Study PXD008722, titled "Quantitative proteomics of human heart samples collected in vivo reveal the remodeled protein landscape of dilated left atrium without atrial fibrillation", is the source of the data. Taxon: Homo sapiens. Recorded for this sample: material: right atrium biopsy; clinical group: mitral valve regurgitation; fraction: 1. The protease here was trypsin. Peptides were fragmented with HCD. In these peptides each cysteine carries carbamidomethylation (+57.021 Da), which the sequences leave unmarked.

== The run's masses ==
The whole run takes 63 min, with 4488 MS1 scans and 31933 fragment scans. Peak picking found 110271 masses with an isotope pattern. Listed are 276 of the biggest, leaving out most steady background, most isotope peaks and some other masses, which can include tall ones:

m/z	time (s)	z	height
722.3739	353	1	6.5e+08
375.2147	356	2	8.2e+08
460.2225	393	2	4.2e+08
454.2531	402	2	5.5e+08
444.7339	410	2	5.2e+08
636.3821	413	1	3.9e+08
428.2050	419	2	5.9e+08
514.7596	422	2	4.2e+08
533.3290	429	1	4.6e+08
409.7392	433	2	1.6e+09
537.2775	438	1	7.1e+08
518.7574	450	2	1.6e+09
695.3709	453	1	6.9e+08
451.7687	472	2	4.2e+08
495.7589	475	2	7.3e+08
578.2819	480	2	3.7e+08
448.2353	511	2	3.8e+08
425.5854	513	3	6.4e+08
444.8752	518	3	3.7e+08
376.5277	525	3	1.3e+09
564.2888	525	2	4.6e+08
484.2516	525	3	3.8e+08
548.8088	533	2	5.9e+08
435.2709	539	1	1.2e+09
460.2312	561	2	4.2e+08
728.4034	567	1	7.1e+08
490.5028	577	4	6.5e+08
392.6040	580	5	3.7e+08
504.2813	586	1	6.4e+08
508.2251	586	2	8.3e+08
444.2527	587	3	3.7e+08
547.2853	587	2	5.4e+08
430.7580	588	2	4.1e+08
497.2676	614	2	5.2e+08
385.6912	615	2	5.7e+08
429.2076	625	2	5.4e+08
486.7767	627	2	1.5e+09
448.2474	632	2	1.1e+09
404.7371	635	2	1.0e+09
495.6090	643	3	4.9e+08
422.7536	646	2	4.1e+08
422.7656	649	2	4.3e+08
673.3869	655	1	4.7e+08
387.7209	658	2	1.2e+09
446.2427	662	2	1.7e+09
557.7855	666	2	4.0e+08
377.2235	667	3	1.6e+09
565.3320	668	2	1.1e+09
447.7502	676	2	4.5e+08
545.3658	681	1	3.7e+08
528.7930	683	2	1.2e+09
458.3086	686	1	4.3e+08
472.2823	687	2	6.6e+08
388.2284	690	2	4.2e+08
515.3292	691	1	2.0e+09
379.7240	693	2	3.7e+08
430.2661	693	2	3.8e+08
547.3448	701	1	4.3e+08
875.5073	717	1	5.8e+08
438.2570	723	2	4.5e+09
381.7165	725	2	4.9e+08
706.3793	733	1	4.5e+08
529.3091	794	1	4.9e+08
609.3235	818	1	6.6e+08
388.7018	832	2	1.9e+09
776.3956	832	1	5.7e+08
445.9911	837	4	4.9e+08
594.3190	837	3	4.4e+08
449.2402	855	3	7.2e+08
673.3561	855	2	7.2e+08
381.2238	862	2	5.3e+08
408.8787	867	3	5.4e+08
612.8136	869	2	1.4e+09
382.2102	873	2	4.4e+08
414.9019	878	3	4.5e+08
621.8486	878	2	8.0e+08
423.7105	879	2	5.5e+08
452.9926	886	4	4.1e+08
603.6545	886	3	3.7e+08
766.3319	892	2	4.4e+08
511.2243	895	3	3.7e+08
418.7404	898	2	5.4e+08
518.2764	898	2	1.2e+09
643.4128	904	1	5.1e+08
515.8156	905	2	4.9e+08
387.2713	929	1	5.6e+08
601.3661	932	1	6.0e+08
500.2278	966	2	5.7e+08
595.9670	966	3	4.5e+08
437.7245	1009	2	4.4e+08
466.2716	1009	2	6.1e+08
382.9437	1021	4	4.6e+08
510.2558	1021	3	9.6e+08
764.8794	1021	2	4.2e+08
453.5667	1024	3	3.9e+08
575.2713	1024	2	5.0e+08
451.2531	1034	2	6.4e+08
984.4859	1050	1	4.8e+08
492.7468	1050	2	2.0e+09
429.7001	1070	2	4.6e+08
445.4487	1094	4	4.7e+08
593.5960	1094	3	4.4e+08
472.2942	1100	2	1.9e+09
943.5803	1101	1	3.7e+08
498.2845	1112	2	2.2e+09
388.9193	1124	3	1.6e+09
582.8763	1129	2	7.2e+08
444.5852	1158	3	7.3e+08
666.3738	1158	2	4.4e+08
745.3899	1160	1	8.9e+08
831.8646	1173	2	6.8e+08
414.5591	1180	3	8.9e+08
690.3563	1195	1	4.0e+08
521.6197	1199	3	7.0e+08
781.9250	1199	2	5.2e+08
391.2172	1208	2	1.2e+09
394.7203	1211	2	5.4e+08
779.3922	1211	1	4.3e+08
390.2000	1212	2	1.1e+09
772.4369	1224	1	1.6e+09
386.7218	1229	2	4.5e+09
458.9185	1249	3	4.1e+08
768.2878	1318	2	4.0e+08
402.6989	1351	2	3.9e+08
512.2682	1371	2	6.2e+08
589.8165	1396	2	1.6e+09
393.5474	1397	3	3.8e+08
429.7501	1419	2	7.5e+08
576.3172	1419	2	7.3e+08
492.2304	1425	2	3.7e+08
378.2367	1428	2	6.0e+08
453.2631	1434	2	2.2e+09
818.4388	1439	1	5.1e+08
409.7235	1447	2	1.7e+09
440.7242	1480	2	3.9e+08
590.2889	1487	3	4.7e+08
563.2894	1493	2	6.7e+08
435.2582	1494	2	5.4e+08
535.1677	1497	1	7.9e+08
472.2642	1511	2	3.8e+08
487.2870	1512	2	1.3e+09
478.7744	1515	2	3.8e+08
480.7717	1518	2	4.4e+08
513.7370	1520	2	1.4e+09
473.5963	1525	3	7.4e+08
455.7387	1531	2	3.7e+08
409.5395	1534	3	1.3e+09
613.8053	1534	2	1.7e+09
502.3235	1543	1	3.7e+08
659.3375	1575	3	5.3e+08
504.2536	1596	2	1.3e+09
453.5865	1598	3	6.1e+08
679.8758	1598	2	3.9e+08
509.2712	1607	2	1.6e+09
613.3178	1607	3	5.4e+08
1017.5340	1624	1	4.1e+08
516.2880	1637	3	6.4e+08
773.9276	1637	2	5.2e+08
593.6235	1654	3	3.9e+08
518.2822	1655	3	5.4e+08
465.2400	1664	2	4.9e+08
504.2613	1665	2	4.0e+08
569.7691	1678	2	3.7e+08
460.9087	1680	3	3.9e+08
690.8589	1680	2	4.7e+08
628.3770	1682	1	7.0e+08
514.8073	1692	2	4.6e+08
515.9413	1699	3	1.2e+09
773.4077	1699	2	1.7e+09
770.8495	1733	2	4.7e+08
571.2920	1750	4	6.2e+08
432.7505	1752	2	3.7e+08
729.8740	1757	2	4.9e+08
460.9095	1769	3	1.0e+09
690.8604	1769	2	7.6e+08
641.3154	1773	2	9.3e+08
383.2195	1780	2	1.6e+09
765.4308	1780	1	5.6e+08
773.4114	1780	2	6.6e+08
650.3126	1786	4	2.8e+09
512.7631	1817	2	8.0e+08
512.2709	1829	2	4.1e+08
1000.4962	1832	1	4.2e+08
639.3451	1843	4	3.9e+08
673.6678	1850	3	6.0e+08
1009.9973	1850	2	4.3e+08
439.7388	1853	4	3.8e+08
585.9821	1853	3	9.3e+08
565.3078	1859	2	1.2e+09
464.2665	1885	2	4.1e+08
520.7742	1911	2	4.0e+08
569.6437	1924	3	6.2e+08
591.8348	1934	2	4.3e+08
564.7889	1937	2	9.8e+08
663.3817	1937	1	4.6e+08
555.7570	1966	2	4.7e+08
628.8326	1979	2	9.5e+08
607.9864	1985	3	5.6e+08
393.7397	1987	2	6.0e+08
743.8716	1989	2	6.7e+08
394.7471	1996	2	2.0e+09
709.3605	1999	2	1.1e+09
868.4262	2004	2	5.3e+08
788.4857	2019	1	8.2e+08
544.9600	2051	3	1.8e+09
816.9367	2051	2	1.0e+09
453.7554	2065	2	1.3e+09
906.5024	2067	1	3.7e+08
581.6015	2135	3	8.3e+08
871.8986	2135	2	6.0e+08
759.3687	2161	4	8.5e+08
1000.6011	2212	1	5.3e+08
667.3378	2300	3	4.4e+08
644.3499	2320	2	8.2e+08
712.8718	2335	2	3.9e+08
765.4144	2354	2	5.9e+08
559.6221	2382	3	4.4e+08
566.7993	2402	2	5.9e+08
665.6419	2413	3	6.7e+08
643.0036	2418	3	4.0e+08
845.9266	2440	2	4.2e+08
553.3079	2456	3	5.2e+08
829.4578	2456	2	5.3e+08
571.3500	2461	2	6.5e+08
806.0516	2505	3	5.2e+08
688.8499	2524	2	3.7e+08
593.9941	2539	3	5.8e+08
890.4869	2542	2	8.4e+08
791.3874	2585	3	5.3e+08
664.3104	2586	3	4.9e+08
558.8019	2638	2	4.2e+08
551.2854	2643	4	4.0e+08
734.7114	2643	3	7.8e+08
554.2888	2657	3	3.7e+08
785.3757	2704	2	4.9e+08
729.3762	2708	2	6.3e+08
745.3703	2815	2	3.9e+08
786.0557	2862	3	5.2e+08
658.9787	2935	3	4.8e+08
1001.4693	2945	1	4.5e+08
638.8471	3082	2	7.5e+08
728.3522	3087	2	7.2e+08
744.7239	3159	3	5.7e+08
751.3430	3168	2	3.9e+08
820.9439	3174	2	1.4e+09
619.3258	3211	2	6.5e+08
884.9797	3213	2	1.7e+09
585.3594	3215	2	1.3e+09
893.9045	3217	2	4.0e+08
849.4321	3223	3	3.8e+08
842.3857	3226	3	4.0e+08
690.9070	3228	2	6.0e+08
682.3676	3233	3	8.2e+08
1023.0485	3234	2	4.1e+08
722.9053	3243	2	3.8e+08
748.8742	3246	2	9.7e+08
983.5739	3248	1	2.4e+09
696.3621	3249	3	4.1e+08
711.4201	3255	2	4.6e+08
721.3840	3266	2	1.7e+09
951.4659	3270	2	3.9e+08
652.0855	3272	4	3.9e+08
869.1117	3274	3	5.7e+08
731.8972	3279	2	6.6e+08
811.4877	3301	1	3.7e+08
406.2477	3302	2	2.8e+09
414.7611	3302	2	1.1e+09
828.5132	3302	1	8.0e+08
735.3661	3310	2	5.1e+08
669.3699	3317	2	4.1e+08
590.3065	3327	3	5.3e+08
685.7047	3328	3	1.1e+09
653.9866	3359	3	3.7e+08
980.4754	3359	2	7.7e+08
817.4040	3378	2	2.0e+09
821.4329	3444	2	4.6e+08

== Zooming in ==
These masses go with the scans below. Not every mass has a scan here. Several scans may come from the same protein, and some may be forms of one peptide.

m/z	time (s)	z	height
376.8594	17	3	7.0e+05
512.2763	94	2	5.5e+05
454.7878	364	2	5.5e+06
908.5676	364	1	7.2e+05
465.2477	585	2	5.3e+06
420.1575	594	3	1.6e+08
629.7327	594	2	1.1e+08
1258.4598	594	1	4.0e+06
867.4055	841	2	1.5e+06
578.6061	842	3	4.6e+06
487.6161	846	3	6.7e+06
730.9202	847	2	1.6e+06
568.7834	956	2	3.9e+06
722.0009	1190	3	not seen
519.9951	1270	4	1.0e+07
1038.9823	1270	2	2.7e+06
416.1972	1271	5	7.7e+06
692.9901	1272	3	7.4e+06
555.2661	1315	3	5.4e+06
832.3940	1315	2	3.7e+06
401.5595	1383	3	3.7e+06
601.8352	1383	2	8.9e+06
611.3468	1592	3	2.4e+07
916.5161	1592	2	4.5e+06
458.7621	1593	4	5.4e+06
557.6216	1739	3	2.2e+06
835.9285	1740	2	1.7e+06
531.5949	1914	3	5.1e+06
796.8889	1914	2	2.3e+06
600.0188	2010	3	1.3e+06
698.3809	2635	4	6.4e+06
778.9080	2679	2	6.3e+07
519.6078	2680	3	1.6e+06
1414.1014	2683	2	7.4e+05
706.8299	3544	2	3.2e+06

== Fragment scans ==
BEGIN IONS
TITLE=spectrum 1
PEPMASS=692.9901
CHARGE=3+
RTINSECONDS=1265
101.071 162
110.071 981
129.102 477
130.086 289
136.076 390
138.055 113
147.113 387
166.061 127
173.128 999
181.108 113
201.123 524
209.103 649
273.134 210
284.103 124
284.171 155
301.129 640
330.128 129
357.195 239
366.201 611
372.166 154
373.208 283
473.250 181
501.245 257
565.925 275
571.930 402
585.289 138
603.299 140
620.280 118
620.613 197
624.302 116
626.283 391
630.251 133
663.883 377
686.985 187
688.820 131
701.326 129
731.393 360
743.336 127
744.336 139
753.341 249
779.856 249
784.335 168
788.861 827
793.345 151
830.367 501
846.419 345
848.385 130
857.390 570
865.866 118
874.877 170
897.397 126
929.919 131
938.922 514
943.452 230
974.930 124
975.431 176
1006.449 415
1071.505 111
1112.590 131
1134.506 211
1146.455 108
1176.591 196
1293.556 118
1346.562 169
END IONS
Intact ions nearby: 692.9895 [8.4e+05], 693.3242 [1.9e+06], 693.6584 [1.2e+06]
Possible peptides: {"TVYHAEEIQCN(deam)GRSFHK": "near certain, 99%"}
Peak labels: 147.113 y1 +K; 284.171 y2 +H; 731.393 y6; 366.201 y6^2; 846.419 y7 +N(deam); 1006.449 y8 +C; 1134.506 y9 +Q; 624.302 y10^2 +I; 688.820 y11^2 +E; 753.341 y12^2 +E; 788.861 y13^2 +A; 857.390 y14^2 +H; 571.930 y14^3; 938.922 y15^2 +Y; 626.283 y15^3; 201.123 b2 +TV; 501.245 b4 +YH; 701.326 b6 +AE; 830.367 b7 +E; 943.452 b8 +I; 1071.505 b9 +Q; 1346.562 b11 +CN(deam); 897.397 b15^2; 129.102 y1-H2O; 130.086 y1-NH3; 357.195 y6-H2O^2; 744.336 y12-H2O^2; 779.856 y13-H2O^2; 848.385 y14-H2O^2; 929.919 y15-H2O^2; 173.128 a2; 473.250 a4; 686.985 p-H2O^3; 181.108 int. HA-CO; 209.103 int. HA; 273.134 int. YH-CO; 301.129 int. YH; 330.128 int. AEE; 372.166 int. YHA; 101.071 Q immonium; 110.071 H immonium; 136.076 Y immonium

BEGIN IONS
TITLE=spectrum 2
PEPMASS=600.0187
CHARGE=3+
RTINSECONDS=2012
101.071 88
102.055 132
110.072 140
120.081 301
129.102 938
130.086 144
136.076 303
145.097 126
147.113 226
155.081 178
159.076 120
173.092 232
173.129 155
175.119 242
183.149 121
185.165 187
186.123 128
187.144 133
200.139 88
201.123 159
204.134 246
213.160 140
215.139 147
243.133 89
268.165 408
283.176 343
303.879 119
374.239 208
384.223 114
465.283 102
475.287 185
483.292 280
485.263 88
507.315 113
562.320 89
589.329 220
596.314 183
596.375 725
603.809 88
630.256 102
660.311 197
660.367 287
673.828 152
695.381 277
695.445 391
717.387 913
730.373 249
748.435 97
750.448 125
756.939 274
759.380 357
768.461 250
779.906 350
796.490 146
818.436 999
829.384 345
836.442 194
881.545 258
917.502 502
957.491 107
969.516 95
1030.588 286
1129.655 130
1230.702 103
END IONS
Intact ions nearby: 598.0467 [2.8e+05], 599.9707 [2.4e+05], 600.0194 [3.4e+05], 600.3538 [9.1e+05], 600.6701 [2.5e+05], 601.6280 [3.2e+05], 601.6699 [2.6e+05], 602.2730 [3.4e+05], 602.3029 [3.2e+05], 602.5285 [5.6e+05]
Possible peptides: {"ATIPGKTVIVTGANTGIGK": "near certain, 99%"}
Peak labels: 147.113 y1 +K; 204.134 y2 +G; 374.239 y4 +GI; 475.287 y5 +T; 589.329 y6 +N; 660.367 y7 +A; 717.387 y8 +G; 818.436 y9 +T; 917.502 y10 +V; 1030.588 y11 +I; 1129.655 y12 +V; 1230.702 y13 +T; 756.939 y16^2 +PGK; 173.092 b2 +AT; 768.461 b8; 881.545 b9 +I; 129.102 y1-H2O; 130.086 y1-NH3; 186.123 y2-H2O; 155.081 b2-H2O; 268.165 b3-H2O; 750.448 b8-H2O; 145.097 a2; 159.076 int. TG; 173.129 int. TV-CO; 185.165 int. VI-CO; 187.144 int. TI-CO; 201.123 int. TV; 213.160 int. VI; 215.139 int. TI; 283.176 int. PGK; 384.223 int. PGKT; 483.292 int. PGKTV; 596.375 int. PGKTVI

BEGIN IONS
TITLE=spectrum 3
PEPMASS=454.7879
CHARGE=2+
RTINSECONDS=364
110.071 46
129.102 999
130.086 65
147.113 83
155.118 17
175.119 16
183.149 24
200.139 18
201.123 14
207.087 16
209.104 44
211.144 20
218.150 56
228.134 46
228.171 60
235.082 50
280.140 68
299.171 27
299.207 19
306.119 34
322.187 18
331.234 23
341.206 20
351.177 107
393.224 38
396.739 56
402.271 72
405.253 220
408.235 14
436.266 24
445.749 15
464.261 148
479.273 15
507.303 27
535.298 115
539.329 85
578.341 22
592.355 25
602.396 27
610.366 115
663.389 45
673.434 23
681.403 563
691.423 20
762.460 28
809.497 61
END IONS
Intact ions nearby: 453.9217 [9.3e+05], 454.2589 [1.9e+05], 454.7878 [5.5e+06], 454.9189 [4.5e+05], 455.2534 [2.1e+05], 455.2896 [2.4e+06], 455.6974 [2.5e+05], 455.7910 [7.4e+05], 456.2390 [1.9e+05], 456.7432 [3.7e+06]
Possible peptides: {"VKAAHALAK": "near certain, 99%"}
Peak labels: 147.113 y1 +K; 218.150 y2 +A; 331.234 y3 +L; 402.271 y4 +A; 539.329 y5 +H; 610.366 y6 +A; 681.403 y7 +A; 341.206 y7^2; 809.497 y8 +K; 405.253 y8^2; 228.171 b2 +VK; 299.207 b3 +A; 507.303 b5 +AH; 578.341 b6 +A; 691.423 b7 +L; 762.460 b8 +A; 129.102 y1-H2O; 130.086 y1-NH3; 200.139 y2-H2O; 201.123 y2-NH3; 396.739 y8-NH3^2; 211.144 b2-NH3; 209.104 int. AH; 280.140 int. AAH; 322.187 int. HAL; 351.177 int. AAHA; 393.224 int. AHAL; 408.235 int. KAAH; 110.071 H immonium

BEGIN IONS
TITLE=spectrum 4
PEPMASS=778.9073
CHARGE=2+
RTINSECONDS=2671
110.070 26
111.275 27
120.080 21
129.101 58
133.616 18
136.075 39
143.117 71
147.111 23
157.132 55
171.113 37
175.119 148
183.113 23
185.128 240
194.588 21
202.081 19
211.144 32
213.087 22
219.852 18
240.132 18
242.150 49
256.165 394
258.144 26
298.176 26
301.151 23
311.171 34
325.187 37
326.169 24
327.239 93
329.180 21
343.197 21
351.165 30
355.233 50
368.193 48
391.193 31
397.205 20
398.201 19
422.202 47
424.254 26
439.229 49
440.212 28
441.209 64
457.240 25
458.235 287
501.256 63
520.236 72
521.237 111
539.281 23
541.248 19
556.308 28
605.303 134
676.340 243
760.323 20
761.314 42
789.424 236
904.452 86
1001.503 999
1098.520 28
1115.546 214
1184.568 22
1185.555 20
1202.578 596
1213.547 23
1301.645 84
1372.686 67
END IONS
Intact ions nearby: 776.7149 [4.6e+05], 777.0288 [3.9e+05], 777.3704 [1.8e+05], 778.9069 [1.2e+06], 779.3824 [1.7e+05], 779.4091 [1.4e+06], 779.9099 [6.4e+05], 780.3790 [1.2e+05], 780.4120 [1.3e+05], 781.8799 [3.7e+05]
Possible peptides: {"IAAVSNPDIAFPGER": "near certain, 99%"}
Peak labels: 175.119 y1 +R; 458.235 y4 +PGE; 605.303 y5 +F; 676.340 y6 +A; 789.424 y7 +I; 904.452 y8 +D; 1001.503 y9 +P; 501.256 y9^2; 1115.546 y10 +N; 1202.578 y11 +S; 1301.645 y12 +V; 1372.686 y13 +A; 185.128 b2 +IA; 256.165 b3 +A; 355.233 b4 +V; 556.308 b6 +SN; 441.209 y4-NH3; 1098.520 y10-NH3; 1184.568 y11-H2O; 1185.555 y11-NH3; 424.254 b5-H2O; 539.281 b6-NH3; 157.132 a2; 327.239 a4; 143.117 int. AV-CO; 171.113 int. AV; 202.081 int. SN; 213.087 int. PD; 240.132 int. AVS-H2O; 242.150 int. AAV; 258.144 int. AVS; 301.151 int. VSN; 326.169 int. PDI; 329.180 int. AAVS; 397.205 int. PDIA; 398.201 int. VSNP; 440.212 int. NPDI; 120.080 F immonium

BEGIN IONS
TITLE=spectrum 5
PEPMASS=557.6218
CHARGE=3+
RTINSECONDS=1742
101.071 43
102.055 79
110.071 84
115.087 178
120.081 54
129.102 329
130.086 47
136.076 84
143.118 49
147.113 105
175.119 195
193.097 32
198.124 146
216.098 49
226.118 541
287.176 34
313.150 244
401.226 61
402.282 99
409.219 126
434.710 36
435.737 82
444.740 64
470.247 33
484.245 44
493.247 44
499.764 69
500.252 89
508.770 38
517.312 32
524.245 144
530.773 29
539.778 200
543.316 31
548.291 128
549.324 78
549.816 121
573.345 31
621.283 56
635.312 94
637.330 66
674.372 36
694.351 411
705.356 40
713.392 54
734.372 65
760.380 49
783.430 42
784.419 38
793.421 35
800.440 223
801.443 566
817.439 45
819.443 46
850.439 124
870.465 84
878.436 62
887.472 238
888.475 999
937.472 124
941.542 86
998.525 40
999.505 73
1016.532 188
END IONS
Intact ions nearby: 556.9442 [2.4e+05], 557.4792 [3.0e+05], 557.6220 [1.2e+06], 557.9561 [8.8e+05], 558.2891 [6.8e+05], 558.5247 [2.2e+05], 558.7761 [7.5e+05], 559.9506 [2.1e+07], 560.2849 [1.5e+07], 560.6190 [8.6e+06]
Possible peptides: {"GYKGTQVSGVGIDYAR": "near certain, 99%"}
Peak labels: 175.119 y1 +R; 409.219 y3 +YA; 524.245 y4 +D; 637.330 y5 +I; 694.351 y6 +G; 793.421 y7 +V; 850.439 y8 +G; 937.472 y9 +S; 635.312 b6; 878.436 b9 +VSG; 193.097 a2; 101.071 Q immonium; 136.076 Y immonium

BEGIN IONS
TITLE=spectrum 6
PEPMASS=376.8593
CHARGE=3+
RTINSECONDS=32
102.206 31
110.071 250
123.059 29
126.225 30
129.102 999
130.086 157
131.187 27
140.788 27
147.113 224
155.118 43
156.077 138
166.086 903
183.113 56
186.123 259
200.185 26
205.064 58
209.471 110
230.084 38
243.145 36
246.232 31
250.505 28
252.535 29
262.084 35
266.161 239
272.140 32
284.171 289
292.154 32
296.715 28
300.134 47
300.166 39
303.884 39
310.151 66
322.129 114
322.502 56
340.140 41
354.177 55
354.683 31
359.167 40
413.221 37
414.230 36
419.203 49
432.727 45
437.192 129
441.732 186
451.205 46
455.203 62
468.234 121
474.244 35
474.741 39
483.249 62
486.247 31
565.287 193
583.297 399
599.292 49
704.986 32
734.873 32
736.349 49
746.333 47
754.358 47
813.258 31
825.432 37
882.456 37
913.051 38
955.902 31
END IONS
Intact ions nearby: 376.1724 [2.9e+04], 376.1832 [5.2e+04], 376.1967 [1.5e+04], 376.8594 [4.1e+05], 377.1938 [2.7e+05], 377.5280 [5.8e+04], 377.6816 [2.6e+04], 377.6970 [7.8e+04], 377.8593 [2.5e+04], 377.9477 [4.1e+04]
Possible peptides: {"VM(ox)GGGKPW(ox)HK": "likely, 75%"}
Peak labels: 147.113 y1 +K; 284.171 y2 +H; 486.247 y3 +W(ox); 583.297 y4 +P; 292.154 y4^2; 825.432 y7 +GGK; 413.221 y7^2; 882.456 y8 +G; 441.732 y8^2; 129.102 y1-H2O; 130.086 y1-NH3; 266.161 y2-H2O; 468.234 y3-H2O; 565.287 y4-H2O; 183.113 b2-CH4SO; 354.177 b5-CH4SO; 243.145 int. GGK; 262.084 int. M(ox)GG; 300.166 int. GGGK; 437.192 int. PW(ox)H; 110.071 H immonium

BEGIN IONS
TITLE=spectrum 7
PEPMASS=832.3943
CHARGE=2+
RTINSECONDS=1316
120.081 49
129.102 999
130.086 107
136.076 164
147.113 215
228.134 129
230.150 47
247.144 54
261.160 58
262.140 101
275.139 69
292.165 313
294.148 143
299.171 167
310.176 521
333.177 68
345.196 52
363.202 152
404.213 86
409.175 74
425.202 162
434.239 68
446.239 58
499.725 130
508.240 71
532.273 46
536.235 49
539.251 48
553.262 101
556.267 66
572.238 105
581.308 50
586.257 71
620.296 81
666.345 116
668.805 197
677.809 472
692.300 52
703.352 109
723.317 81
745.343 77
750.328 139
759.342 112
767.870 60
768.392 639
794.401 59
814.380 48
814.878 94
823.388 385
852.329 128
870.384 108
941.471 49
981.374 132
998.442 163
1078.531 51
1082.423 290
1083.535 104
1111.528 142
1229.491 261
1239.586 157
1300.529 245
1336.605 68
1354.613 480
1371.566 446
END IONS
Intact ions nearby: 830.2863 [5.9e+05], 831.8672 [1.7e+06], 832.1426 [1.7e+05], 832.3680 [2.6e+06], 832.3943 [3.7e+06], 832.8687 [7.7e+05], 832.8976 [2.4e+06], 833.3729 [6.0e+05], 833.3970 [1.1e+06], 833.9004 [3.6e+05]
Possible peptides: {"EEGNRHFQLQDYK": "near certain, 99%"}
Peak labels: 147.113 y1 +K; 310.176 y2 +Y; 425.202 y3 +D; 553.262 y4 +Q; 666.345 y5 +L; 794.401 y6 +Q; 941.471 y7 +F; 1078.531 y8 +H; 703.352 y11^2 +GNR; 767.870 y12^2 +E; 586.257 b5; 723.317 b6 +H; 870.384 b7 +F; 998.442 b8 +Q; 499.725 b8^2; 1111.528 b9 +L; 556.267 b9^2; 1239.586 b10 +Q; 620.296 b10^2; 1354.613 b11 +D; 677.809 b11^2; 759.342 b12^2 +Y; 129.102 y1-H2O; 130.086 y1-NH3; 536.235 y4-NH3; 1336.605 b11-H2O; 668.805 b11-H2O^2; 1083.535 a9; 823.388 p-H2O^2; 120.081 F immonium; 136.076 Y immonium
Probably co-isolated: YKAAFTECCQAADK, 2+, precursor 831.87. Ions: 262.140 y2; 292.165 b2; 333.177 y3; 363.202 b3; 404.213 y4; 434.239 b4; 532.273 y5; 581.308 b5; 692.300 y6; 852.329 y7; 981.374 y8; 1082.423 y9; 1229.491 y10; 1300.529 y11; 1371.566 y12

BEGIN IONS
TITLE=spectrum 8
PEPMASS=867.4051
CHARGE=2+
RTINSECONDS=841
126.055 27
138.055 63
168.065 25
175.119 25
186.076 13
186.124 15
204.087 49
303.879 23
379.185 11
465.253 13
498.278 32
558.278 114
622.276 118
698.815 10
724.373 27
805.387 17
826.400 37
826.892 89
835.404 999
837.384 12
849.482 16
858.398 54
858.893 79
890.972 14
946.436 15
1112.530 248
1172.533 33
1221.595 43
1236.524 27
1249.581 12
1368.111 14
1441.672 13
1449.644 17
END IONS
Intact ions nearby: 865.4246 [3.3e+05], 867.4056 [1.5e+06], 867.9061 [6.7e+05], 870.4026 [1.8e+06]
Possible peptides: {"NVQRPESVSDHM(ox)YR": "very likely, 90%"}
Peak labels: 175.119 y1 +R; 622.276 y4 +HM(ox)Y; 1236.524 y10; 498.278 b4; 724.373 b6 +PE; 1112.530 b10; 1249.581 b11 +H; 698.815 b12^2 +M(ox); 558.278 y4-CH4SO; 946.436 y8-CH4SO; 1172.533 y10-CH4SO; 186.124 a2; 1221.595 a11; 835.404 p-CH4SO^2; 858.398 p-H2O^2; 858.893 p-NH3^2

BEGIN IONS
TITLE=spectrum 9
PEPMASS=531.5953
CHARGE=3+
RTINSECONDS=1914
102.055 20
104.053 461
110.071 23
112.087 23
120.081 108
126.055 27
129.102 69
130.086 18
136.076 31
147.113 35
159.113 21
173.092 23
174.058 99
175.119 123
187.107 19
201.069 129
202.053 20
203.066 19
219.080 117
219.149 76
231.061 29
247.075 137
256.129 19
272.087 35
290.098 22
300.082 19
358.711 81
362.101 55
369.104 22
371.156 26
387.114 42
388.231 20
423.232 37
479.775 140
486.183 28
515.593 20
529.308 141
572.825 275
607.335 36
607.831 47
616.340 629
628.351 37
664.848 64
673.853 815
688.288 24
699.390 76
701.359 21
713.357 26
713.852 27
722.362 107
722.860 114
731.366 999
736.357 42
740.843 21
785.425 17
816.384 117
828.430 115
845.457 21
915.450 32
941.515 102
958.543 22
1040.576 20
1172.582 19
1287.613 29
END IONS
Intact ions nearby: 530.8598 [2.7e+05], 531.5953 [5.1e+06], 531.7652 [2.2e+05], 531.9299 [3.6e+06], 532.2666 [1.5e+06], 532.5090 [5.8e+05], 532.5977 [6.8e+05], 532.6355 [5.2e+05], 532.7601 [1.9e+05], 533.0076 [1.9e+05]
Possible peptides: {"MDDSSVLEATRVNR": "near certain, 99%"}
Peak labels: 175.119 y1 +R; 388.231 y3 +VN; 358.711 y6^2 +ATR; 845.457 y7 +E; 423.232 y7^2; 958.543 y8 +L; 479.775 y8^2; 529.308 y9^2 +V; 572.825 y10^2 +S; 616.340 y11^2 +S; 673.853 y12^2 +D; 731.366 y13^2 +D; 247.075 b2 +MD; 362.101 b3 +D; 628.351 y5-NH3; 699.390 y6-NH3; 828.430 y7-NH3; 941.515 y8-NH3; 1040.576 y9-NH3; 607.335 y11-H2O^2; 607.831 y11-NH3^2; 664.848 y12-H2O^2; 722.362 y13-H2O^2; 722.860 y13-NH3^2; 219.080 a2; 159.113 int. SV-CO; 173.092 int. AT; 187.107 int. SV; 203.066 int. DS; 231.061 int. DD; 272.087 int. DSS-H2O; 290.098 int. DSS; 102.055 E immonium; 104.053 M immonium; 112.087 R-NH3 immonium

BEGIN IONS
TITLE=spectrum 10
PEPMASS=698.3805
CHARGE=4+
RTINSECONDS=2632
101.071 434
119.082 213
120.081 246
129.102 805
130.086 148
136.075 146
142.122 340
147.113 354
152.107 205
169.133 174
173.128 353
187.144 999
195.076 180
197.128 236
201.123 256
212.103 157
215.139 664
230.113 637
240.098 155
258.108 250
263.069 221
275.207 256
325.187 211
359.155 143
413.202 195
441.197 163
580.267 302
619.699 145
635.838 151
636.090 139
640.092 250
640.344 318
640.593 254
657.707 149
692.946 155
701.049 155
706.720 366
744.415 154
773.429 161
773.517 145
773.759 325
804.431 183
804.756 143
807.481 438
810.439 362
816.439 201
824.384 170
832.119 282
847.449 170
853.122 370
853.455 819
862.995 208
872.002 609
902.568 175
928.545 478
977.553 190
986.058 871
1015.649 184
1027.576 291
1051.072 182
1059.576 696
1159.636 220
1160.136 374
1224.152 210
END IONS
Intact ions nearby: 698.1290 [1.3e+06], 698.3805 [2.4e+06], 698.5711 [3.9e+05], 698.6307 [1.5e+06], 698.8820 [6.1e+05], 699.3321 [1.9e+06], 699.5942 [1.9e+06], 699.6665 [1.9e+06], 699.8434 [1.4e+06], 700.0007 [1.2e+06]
Possible peptides: not identified

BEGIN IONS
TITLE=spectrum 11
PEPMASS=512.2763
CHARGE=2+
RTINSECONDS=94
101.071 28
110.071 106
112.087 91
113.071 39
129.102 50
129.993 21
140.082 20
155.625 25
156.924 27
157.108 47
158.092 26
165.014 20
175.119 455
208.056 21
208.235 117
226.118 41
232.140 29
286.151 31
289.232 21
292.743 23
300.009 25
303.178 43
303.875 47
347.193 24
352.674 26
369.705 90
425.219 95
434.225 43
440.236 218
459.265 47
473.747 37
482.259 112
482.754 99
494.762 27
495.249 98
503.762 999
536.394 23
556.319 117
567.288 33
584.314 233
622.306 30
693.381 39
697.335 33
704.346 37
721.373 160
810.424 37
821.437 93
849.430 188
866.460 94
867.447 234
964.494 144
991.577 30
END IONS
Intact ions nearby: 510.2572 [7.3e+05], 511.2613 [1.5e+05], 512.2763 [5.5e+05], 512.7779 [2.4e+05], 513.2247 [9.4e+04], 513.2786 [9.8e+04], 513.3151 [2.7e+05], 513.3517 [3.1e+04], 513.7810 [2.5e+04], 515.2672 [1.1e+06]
Possible peptides: {"RGLQEHQR": "near certain, 99%"}
Peak labels: 175.119 y1 +R; 303.178 y2 +Q; 440.236 y3 +H; 697.335 y5 +QE; 810.424 y6 +L; 867.447 y7 +G; 434.225 y7^2; 584.314 b5; 721.373 b6 +H; 849.430 b7 +Q; 425.219 b7^2; 157.108 y1-H2O; 158.092 y1-NH3; 286.151 y2-NH3; 567.288 b5-NH3; 704.346 b6-NH3; 352.674 b6-NH3^2; 556.319 a5; 693.381 a6; 821.437 a7; 503.762 p-NH3^2; 101.071 Q immonium; 110.071 H immonium; 112.087 R-NH3 immonium

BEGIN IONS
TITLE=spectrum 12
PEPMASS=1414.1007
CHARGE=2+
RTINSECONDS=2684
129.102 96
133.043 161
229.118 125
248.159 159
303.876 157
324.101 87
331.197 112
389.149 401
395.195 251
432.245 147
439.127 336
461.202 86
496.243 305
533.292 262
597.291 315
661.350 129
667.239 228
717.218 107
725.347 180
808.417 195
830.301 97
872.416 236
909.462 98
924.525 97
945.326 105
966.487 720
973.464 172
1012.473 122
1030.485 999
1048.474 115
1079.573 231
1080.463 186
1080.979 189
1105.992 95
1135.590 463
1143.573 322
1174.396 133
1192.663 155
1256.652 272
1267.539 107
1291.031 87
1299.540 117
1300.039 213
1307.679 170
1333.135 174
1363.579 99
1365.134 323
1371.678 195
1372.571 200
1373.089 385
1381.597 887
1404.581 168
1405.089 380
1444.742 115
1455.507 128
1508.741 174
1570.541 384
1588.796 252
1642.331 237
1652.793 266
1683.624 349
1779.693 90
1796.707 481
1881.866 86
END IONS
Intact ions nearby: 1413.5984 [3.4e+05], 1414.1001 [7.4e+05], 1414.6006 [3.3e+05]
Possible peptides: {"VECYDYDNDGSHDLIGTFQTTM(ox)TK picked at isotope +1": "near certain, 99%"}
Peak labels: 248.159 y2 +TK; 395.195 y3 +M(ox); 496.243 y4 +T; 597.291 y5 +T; 725.347 y6 +Q; 872.416 y7 +F; 973.464 y8 +T; 1030.485 y9 +G; 1143.573 y10 +I; 1256.652 y11 +L; 1371.678 y12 +D; 1508.741 y13 +H; 1652.793 y15 +GS; 1881.866 y17 +ND; 1299.540 y22^2; 229.118 b2 +VE; 389.149 b3 +C; 667.239 b5 +YD; 830.301 b6 +Y; 945.326 b7 +D; 1174.396 b9 +ND; 1455.507 b12 +GSH; 1570.541 b13 +D; 1683.624 b14 +L; 1796.707 b15 +I; 129.102 y1-H2O; 331.197 y3-CH4SO; 432.245 y4-CH4SO; 533.292 y5-CH4SO; 661.350 y6-CH4SO; 808.417 y7-CH4SO; 909.462 y8-CH4SO; 966.487 y9-CH4SO; 1012.473 y9-H2O; 1079.573 y10-CH4SO; 1192.663 y11-CH4SO; 1307.679 y12-CH4SO; 1444.742 y13-CH4SO; 1588.796 y15-CH4SO; 1267.539 y22-CH4SO^2; 1291.031 y22-NH3^2; 1779.693 b15-NH3; 1381.597 p-CH4SO^2; 1404.581 p-H2O^2; 1405.089 p-NH3^2; 324.101 int. CY; 439.127 int. CYD; 133.043 C(cam) immonium; 1300.039 y22^2 M+1

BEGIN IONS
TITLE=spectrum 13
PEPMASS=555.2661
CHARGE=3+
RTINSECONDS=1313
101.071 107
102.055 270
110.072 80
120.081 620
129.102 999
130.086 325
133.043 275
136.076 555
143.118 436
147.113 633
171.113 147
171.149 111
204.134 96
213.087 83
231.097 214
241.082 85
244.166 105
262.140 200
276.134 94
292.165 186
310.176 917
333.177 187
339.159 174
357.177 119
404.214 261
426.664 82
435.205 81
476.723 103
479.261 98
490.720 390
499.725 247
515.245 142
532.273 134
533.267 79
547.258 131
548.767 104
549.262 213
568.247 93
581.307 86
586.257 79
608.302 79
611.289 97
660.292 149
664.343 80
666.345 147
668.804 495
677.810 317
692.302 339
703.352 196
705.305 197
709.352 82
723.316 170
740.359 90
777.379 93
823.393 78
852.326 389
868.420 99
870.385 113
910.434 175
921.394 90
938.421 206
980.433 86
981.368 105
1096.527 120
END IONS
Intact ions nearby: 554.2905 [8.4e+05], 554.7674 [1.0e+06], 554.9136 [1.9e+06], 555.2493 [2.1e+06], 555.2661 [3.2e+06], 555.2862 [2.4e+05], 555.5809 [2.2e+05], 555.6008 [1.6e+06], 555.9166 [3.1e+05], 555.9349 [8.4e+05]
Same neutral mass as scan 7, in a different charge state and at about the same time. The peaks in common include scan 7's b6, b7, b8^2, b11^2, y1, y2, y5 and y11^2.
Possible peptides: {"EEGNRHFQLQDYK": "near certain, 99%"}
Peak labels: 147.113 y1 +K; 310.176 y2 +Y; 666.345 y5 +LQD; 703.352 y11^2; 586.257 b5; 723.316 b6 +H; 870.385 b7 +F; 499.725 b8^2 +Q; 677.810 b11^2 +LQD; 129.102 y1-H2O; 130.086 y1-NH3; 777.379 y6-NH3; 241.082 b2-H2O; 568.247 b5-H2O; 705.305 b6-H2O; 980.433 b8-H2O; 490.720 b8-H2O^2; 547.258 b9-H2O^2; 611.289 b10-H2O^2; 668.804 b11-H2O^2; 102.055 a1; 231.097 a2; 549.262 p-H2O^3; 276.134 int. FQ; 357.177 int. LQD; 101.071 Q immonium; 110.072 H immonium; 120.081 F immonium; 136.076 Y immonium
Probably co-isolated: YKAAFTECCQAADK, 3+, precursor 554.91. Ions: 262.140 y2; 292.165 b2; 333.177 y3; 404.214 y4; 532.273 y5; 581.307 b5; 692.302 y6

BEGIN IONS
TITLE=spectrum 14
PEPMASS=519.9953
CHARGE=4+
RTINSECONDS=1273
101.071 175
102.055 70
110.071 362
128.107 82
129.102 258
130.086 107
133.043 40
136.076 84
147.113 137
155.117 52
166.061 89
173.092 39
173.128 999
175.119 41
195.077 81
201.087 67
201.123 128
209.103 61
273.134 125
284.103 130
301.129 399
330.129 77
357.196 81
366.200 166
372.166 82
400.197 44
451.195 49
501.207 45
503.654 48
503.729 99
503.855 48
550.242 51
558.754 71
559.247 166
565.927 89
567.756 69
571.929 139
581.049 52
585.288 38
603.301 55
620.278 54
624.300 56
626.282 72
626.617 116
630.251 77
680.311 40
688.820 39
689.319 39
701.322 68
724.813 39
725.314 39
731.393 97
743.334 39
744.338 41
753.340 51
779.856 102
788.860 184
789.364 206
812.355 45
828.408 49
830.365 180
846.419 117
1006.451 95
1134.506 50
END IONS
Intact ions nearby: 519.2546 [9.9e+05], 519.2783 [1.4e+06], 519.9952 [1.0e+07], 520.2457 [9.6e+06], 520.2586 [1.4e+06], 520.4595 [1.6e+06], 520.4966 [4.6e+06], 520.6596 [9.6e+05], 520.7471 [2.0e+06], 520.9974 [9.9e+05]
Same neutral mass as scan 1, in a different charge state and at about the same time. The peaks in common include scan 1's y8, y9, y10^2, y11^2, y12^2, y13^2, y14^3 and y15^3.
Possible peptides: {"TVYHAEEIQCN(deam)GRSFHK": "near certain, 99%"}
Peak labels: 147.113 y1 +K; 731.393 y6; 366.200 y6^2; 846.419 y7 +N(deam); 1006.451 y8 +C; 503.729 y8^2; 1134.506 y9 +Q; 567.756 y9^2; 624.300 y10^2 +I; 688.820 y11^2 +E; 753.340 y12^2 +E; 788.860 y13^2 +A; 571.929 y14^3 +H; 626.282 y15^3 +Y; 201.123 b2 +TV; 701.322 b6; 830.365 b7 +E; 129.102 y1-H2O; 130.086 y1-NH3; 357.196 y6-H2O^2; 828.408 y7-H2O; 558.754 y9-H2O^2; 559.247 y9-NH3^2; 680.311 y11-NH3^2; 744.338 y12-H2O^2; 779.856 y13-H2O^2; 812.355 b7-H2O; 173.128 a2; 173.092 int. AE-CO; 201.087 int. AE; 209.103 int. HA; 273.134 int. YH-CO; 301.129 int. YH; 330.129 int. AEE; 372.166 int. YHA; 400.197 int. VYH; 501.207 int. YHAE; 101.071 Q immonium; 102.055 E immonium; 110.071 H immonium; 133.043 C(cam) immonium; 136.076 Y immonium; 626.617 y15^3 M+1; 689.319 y11^2 M+1; 789.364 y13^2 M+1

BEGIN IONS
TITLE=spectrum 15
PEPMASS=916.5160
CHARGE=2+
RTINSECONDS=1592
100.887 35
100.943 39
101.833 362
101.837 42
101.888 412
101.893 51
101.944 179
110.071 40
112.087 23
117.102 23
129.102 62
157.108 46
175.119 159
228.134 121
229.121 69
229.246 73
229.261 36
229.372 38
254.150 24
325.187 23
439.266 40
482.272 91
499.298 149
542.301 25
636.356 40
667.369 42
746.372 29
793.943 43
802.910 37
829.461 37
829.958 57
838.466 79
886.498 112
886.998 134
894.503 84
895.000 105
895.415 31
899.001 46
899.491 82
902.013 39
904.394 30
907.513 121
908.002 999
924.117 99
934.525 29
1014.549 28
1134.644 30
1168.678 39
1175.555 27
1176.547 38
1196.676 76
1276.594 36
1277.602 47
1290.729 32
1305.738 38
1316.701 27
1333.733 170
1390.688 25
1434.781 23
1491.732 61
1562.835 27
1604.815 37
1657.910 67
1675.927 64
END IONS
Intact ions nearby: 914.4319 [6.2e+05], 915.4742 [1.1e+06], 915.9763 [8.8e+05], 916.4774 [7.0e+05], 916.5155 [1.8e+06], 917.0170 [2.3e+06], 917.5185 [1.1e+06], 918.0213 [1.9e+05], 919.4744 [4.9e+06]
Possible peptides: {"RLQGSGVTVNALHPGVAR": "near certain, 99%"}
Peak labels: 175.119 y1 +R; 499.298 y5; 636.356 y6 +H; 934.525 y9 +NAL; 1134.644 y11 +TV; 1290.729 y13 +GV; 1434.781 y15 +GS; 1562.835 y16 +Q; 1675.927 y17 +L; 838.466 y17^2; 542.301 b5; 1196.676 b12; 1333.733 b13 +H; 667.369 b13^2; 793.943 b16^2 +PGV; 1657.910 b17 +A; 829.461 b17^2; 157.108 y1-H2O; 482.272 y5-NH3; 829.958 y17-NH3^2; 1316.701 b13-NH3; 1168.678 a12; 1305.738 a13; 907.513 p-H2O^2; 908.002 p-NH3^2; 228.134 int. GVA; 254.150 int. PGV; 325.187 int. PGVA; 110.071 H immonium; 112.087 R-NH3 immonium

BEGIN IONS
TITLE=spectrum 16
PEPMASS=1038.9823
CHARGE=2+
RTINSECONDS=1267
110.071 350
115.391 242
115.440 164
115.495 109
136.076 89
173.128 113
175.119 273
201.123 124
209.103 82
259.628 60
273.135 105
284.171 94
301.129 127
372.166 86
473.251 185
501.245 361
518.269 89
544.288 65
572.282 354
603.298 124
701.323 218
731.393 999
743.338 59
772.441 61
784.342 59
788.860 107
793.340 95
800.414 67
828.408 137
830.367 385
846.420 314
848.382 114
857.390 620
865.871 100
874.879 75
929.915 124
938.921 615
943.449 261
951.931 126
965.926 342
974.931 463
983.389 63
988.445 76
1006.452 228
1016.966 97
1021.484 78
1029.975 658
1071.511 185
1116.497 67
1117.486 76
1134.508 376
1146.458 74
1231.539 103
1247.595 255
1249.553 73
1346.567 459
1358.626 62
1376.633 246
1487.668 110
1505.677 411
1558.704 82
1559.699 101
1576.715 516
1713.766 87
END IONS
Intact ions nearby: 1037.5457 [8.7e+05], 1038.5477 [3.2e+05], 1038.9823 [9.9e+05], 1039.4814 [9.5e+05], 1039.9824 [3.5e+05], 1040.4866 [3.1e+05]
Same neutral mass as scan 1, at another charge and at about the same time. Recurring here: scan 1's y2, y6, y7, y8, y9, y13^2, y14^2 and y15^2.
Possible peptides: {"TVYHAEEIQCN(deam)GRSFHK": "near certain, 99%"}
Peak labels: 284.171 y2 +HK; 518.269 y4 +SF; 731.393 y6 +GR; 846.420 y7 +N(deam); 1006.452 y8 +C; 1134.508 y9 +Q; 1247.595 y10 +I; 1376.633 y11 +E; 1505.677 y12 +E; 1576.715 y13 +A; 788.860 y13^2; 1713.766 y14 +H; 857.390 y14^2; 938.921 y15^2 +Y; 201.123 b2 +TV; 501.245 b4 +YH; 572.282 b5 +A; 701.323 b6 +E; 830.367 b7 +E; 943.449 b8 +I; 1071.511 b9 +Q; 1231.539 b10 +C; 1346.567 b11 +N(deam); 1559.699 b13 +GR; 965.926 b16^2 +SFH; 828.408 y7-H2O; 1116.497 y9-H2O; 1117.486 y9-NH3; 1358.626 y11-H2O; 1487.668 y12-H2O; 1558.704 y13-H2O; 848.382 y14-H2O^2; 929.915 y15-H2O^2; 173.128 a2; 473.251 a4; 544.288 a5; 1029.975 p-H2O^2; 209.103 int. HA; 273.135 int. YH-CO; 301.129 int. YH; 372.166 int. YHA; 110.071 H immonium; 136.076 Y immonium

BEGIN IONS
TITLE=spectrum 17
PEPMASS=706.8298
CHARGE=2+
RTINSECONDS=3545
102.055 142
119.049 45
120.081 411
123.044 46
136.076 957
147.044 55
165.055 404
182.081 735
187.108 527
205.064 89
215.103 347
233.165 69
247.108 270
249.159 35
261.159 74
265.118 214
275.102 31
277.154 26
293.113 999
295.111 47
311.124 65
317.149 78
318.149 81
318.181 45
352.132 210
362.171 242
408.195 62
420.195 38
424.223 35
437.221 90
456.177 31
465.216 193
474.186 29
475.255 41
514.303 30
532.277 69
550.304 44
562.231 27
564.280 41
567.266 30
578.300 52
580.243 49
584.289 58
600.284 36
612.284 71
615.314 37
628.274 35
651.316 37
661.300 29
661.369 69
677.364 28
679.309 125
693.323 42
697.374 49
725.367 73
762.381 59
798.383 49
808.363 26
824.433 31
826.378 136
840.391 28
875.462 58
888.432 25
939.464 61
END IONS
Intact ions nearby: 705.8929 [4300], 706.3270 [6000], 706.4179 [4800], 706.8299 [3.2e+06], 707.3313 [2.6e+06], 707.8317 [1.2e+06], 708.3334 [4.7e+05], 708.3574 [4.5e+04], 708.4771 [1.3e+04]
Possible peptides: not identified

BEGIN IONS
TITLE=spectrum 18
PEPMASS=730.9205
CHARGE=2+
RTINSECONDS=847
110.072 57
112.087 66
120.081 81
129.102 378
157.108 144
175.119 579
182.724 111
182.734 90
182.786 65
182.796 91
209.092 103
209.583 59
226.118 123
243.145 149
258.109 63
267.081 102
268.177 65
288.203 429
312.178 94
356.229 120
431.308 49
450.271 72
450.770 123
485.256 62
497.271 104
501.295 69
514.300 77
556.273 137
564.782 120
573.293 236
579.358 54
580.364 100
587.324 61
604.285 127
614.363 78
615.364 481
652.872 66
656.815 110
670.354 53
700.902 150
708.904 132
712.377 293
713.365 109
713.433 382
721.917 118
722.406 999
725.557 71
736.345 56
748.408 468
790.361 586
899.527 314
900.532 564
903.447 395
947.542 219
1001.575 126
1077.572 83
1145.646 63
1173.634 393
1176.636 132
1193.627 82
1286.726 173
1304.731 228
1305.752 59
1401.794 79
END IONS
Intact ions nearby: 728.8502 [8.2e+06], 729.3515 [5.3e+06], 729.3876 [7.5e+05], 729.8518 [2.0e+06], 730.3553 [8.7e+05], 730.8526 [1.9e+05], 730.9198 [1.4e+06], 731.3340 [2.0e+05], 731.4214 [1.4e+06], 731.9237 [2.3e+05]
Possible peptides: {"RKVTVEPHPELR": "near certain, 99%"}
Peak labels: 175.119 y1 +R; 288.203 y2 +L; 514.300 y4 +PE; 748.408 y6 +PH; 1077.572 y9 +TVE; 1176.636 y10 +V; 1304.731 y11 +K; 652.872 y11^2; 713.433 b6; 947.542 b8 +PH; 1173.634 b10 +PE; 587.324 b10^2; 1286.726 b11 +L; 157.108 y1-H2O; 497.271 y4-NH3; 268.177 b2-NH3; 1145.646 a10; 721.917 p-H2O^2; 722.406 p-NH3^2; 110.072 H immonium; 112.087 R-NH3 immonium

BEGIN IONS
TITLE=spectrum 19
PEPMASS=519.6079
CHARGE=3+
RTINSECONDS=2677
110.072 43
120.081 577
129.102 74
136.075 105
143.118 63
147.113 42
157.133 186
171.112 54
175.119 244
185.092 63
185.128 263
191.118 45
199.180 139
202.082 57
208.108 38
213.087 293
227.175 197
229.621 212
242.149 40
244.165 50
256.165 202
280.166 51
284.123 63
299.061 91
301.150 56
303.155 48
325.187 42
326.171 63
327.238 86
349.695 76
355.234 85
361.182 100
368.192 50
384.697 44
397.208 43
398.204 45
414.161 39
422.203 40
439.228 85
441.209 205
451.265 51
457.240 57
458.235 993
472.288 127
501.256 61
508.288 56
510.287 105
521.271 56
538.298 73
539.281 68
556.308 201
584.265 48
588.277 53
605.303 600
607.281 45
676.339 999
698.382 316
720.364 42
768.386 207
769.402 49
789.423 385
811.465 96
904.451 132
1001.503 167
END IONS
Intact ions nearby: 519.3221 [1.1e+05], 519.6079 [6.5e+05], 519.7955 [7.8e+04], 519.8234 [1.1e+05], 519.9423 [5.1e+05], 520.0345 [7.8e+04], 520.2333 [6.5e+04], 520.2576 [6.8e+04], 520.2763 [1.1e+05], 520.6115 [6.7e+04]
The same neutral mass as scan 4, in a different charge state and at about the same time. Shared peaks include scan 4's y1, y4, y5, y6, y7, y8, y9 and y9^2.
Possible peptides: {"IAAVSNPDIAFPGER": "near certain, 99%"}
Peak labels: 175.119 y1 +R; 361.182 y3 +GE; 458.235 y4 +P; 229.621 y4^2; 605.303 y5 +F; 303.155 y5^2; 676.339 y6 +A; 789.423 y7 +I; 904.451 y8 +D; 1001.503 y9 +P; 501.256 y9^2; 185.128 b2 +IA; 256.165 b3 +A; 355.234 b4 +V; 556.308 b6 +SN; 768.386 b8 +PD; 441.209 y4-NH3; 588.277 y5-NH3; 538.298 b6-H2O; 539.281 b6-NH3; 157.133 a2; 327.238 a4; 143.118 int. AV-CO; 171.112 int. AV; 185.092 int. PD-CO; 202.082 int. SN; 213.087 int. PD; 242.149 int. AAV; 284.123 int. PGE; 301.150 int. VSN; 326.171 int. PDI; 397.208 int. PDIA; 398.204 int. VSNP; 414.161 int. SNPD; 120.081 F immonium

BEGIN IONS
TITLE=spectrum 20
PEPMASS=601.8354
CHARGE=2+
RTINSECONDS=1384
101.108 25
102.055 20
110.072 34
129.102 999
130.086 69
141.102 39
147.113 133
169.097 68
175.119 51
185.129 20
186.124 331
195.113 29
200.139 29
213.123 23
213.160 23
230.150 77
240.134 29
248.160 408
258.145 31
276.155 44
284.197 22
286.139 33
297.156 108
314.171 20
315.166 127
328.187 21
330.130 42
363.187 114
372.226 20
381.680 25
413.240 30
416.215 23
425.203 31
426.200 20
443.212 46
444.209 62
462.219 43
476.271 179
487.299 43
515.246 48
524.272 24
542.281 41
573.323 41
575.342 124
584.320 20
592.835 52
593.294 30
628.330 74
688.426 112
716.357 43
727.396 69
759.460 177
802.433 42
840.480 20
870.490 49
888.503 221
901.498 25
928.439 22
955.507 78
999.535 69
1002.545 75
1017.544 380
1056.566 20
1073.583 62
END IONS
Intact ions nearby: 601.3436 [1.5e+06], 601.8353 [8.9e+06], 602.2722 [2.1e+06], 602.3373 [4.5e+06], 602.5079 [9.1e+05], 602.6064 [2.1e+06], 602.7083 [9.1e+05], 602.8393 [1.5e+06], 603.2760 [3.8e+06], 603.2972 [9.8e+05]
Possible peptides: {"GKEEALVLDTK": "near certain, 99%"}
Peak labels: 147.113 y1 +K; 248.160 y2 +T; 363.187 y3 +D; 476.271 y4 +L; 575.342 y5 +V; 688.426 y6 +L; 759.460 y7 +A; 888.503 y8 +E; 1017.544 y9 +E; 573.323 y10^2 +K; 186.124 b2 +GK; 315.166 b3 +E; 444.209 b4 +E; 515.246 b5 +A; 628.330 b6 +L; 727.396 b7 +V; 840.480 b8 +L; 955.507 b9 +D; 1056.566 b10 +T; 129.102 y1-H2O; 130.086 y1-NH3; 230.150 y2-H2O; 870.490 y8-H2O; 999.535 y9-H2O; 169.097 b2-NH3; 297.156 b3-H2O; 426.200 b4-H2O; 416.215 a4; 592.835 p-H2O^2; 185.129 int. AL; 213.160 int. LV; 240.134 int. KE-H2O; 258.145 int. KE; 284.197 int. ALV; 314.171 int. EAL; 328.187 int. VLD; 330.130 int. EEA; 413.240 int. EALV; 443.212 int. EEAL; 101.108 K immonium; 102.055 E immonium

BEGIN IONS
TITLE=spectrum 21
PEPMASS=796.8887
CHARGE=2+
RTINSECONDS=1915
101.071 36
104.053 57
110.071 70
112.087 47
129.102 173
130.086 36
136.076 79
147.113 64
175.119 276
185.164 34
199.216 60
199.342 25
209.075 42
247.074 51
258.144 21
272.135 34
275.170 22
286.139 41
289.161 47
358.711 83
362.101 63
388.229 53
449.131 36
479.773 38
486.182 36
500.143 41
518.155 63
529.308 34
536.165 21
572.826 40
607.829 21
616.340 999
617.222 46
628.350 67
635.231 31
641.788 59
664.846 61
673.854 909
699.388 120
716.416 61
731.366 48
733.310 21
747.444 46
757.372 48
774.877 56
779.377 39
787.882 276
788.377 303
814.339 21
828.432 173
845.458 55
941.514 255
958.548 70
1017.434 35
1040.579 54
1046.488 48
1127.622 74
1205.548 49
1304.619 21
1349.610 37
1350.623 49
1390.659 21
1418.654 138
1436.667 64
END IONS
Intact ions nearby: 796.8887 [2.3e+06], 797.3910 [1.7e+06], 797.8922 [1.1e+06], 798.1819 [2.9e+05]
The same neutral mass as scan 9, in a different charge state and at about the same time. Recurring here: scan 9's y7, y8, y8^2, y9^2, y10^2, y11^2, y12^2 and y13^2.
Possible peptides: {"MDDSSVLEATRVNR": "near certain, 99%"}
Peak labels: 175.119 y1 +R; 289.161 y2 +N; 388.229 y3 +V; 716.416 y6 +ATR; 845.458 y7 +E; 958.548 y8 +L; 479.773 y8^2; 529.308 y9^2 +V; 572.826 y10^2 +S; 616.340 y11^2 +S; 673.854 y12^2 +D; 731.366 y13^2 +D; 247.074 b2 +MD; 362.101 b3 +D; 449.131 b4 +S; 536.165 b5 +S; 635.231 b6 +V; 1205.548 b11; 1304.619 b12 +V; 1418.654 b13 +N; 272.135 y2-NH3; 628.350 y5-NH3; 699.388 y6-NH3; 828.432 y7-NH3; 941.514 y8-NH3; 1040.579 y9-NH3; 1127.622 y10-NH3; 607.829 y11-NH3^2; 664.846 y12-H2O^2; 518.155 b5-H2O; 617.222 b6-H2O; 1390.659 a13; 787.882 p-H2O^2; 788.377 p-NH3^2; 104.053 M immonium; 112.087 R-NH3 immonium

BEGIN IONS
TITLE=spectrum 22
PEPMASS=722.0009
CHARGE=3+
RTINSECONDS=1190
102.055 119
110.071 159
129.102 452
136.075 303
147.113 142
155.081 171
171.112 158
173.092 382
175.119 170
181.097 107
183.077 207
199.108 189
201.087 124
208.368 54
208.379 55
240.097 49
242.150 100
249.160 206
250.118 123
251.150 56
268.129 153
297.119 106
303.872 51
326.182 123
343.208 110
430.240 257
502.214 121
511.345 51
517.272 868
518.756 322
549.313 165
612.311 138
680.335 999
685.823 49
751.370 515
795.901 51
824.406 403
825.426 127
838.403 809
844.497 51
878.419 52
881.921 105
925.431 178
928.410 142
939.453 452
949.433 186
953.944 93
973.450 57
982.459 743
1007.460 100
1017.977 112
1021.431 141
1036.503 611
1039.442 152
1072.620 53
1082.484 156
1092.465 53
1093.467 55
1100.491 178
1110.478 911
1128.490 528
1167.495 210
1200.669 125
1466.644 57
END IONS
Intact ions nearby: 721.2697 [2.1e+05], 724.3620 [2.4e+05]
Possible peptides: {"EAGGSDGPRETAPTSAYSSPAR": "near certain, 99%"}
Peak labels: 175.119 y1 +R; 343.208 y3 +PA; 430.240 y4 +S; 517.272 y5 +S; 680.335 y6 +Y; 751.370 y7 +A; 838.403 y8 +S; 939.453 y9 +T; 1036.503 y10 +P; 518.756 y10^2; 795.901 y15^2; 824.406 y16^2 +G; 881.921 y17^2 +D; 925.431 y18^2 +S; 953.944 y19^2 +G; 982.459 y20^2 +G; 1017.977 y21^2 +A; 201.087 b2 +EA; 1128.490 b12; 326.182 y3-NH3; 973.450 y20-H2O^2; 183.077 b2-H2O; 240.097 b3-H2O; 297.119 b4-H2O; 1039.442 b11-H2O; 1110.478 b12-H2O; 1466.644 b16-H2O; 102.055 a1; 173.092 a2; 1100.491 a12; 155.081 int. GP; 171.112 int. PT-CO; 181.097 int. PT-H2O; 199.108 int. PT; 136.075 Y immonium

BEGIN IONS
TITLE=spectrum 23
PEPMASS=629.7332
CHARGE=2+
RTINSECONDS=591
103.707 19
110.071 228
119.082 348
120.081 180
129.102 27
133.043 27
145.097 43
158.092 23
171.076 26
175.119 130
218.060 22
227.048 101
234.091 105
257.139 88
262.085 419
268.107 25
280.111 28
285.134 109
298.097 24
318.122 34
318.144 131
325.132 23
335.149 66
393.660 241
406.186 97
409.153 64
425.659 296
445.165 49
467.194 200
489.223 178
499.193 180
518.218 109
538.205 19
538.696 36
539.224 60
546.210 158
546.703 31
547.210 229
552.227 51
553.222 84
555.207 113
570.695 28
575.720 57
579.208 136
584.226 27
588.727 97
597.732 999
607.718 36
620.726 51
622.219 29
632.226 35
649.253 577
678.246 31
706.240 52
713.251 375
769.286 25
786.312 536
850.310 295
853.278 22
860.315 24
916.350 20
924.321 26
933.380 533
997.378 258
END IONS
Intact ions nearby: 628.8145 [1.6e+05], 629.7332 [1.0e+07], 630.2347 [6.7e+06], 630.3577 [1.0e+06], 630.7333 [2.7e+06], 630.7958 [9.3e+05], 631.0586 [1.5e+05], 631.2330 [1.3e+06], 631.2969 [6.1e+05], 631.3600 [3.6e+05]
Possible peptides: {"TCFHCM(ox)ACR": "near certain, 99%"}
Peak labels: 175.119 y1 +R; 335.149 y2 +C; 406.186 y3 +A; 553.222 y4 +M(ox); 713.251 y5 +C; 850.310 y6 +H; 425.659 y6^2; 997.378 y7 +F; 499.193 y7^2; 579.208 y8^2 +C; 262.085 b2 +TC; 409.153 b3 +F; 546.210 b4 +H; 706.240 b5 +C; 853.278 b6 +M(ox); 924.321 b7 +A; 158.092 y1-NH3; 318.122 y2-NH3; 489.223 y4-CH4SO; 649.253 y5-CH4SO; 786.312 y6-CH4SO; 393.660 y6-CH4SO^2; 933.380 y7-CH4SO; 467.194 y7-CH4SO^2; 547.210 y8-CH4SO^2; 570.695 y8-NH3^2; 860.315 b7-CH4SO; 234.091 a2; 518.218 a4; 678.246 a5; 597.732 p-CH4SO^2; 620.726 p-H2O^2; 445.165 int. CFH; 110.071 H immonium; 120.081 F immonium; 133.043 C(cam) immonium

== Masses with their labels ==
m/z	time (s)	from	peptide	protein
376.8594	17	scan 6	VM(ox)GGGKPW(ox)HK (uncertain)	CSRP3, if the peptide is right
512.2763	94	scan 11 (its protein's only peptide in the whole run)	RGLQEHQR	MPV17 (rests on one peptide)
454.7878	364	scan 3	VKAAHALAK	UNC45B
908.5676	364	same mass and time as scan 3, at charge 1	VKAAHALAK	UNC45B
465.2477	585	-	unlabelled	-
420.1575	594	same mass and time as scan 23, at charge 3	TCFHCM(ox)ACR	CSRP3
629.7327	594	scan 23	TCFHCM(ox)ACR	CSRP3
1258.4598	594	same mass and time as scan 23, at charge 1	TCFHCM(ox)ACR	CSRP3
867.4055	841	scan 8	NVQRPESVSDHM(ox)YR	HDDC2
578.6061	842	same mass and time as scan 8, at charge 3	NVQRPESVSDHM(ox)YR	HDDC2
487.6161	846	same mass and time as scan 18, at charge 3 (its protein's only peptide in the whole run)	RKVTVEPHPELR	IBA57 (rests on one peptide)
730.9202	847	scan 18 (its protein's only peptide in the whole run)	RKVTVEPHPELR	IBA57 (rests on one peptide)
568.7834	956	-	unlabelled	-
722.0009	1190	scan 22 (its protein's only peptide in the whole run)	EAGGSDGPRETAPTSAYSSPAR	HSPA12A (rests on one peptide)
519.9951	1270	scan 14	TVYHAEEIQCN(deam)GRSFHK	CSRP3
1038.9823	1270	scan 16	TVYHAEEIQCN(deam)GRSFHK	CSRP3
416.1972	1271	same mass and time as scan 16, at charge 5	TVYHAEEIQCN(deam)GRSFHK	CSRP3
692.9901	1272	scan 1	TVYHAEEIQCN(deam)GRSFHK	CSRP3
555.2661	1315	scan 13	EEGNRHFQLQDYK	UNC45B
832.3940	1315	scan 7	EEGNRHFQLQDYK	UNC45B
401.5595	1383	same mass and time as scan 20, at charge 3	GKEEALVLDTK	UNC45B
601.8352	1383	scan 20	GKEEALVLDTK	UNC45B
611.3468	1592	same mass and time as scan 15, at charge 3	RLQGSGVTVNALHPGVAR	RDH13
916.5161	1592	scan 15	RLQGSGVTVNALHPGVAR	RDH13
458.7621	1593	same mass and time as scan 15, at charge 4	RLQGSGVTVNALHPGVAR	RDH13
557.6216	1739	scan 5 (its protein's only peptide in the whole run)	GYKGTQVSGVGIDYAR	THBS3 (rests on one peptide)
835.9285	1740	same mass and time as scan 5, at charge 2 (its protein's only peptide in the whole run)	GYKGTQVSGVGIDYAR	THBS3 (rests on one peptide)
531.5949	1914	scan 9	MDDSSVLEATRVNR	a variant or close relative of PALM2AKAP2
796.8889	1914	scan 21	MDDSSVLEATRVNR	a variant or close relative of PALM2AKAP2
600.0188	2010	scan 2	ATIPGKTVIVTGANTGIGK	RDH13
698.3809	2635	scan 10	unlabelled	-
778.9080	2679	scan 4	IAAVSNPDIAFPGER	UNC45B
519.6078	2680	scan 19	IAAVSNPDIAFPGER	UNC45B
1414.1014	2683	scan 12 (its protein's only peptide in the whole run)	VECYDYDNDGSHDLIGTFQTTM(ox)TK picked at isotope +1	CPNE3 (rests on one peptide)
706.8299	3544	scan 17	unlabelled	-

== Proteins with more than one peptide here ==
- Scans 1, 14, 16 and 23: 2 peptides of Cysteine and glycine-rich protein 3 (CSRP3, P50461). These scans cover residues 16-41 of its 194 residues. Scan 6 may belong here too.
- Scans 2 and 15: 2 peptides of Retinol dehydrogenase 13 (RDH13, Q8NBN7). These scans cover residues 34-52 and 217-234 of its 331 residues.
- Scans 3, 4, 7, 13, 19 and 20: 4 peptides of Protein unc-45 homolog B (UNC45B, Q8IWX7). These scans cover residues 11-23, 262-272 and 692-715 of its 931 residues.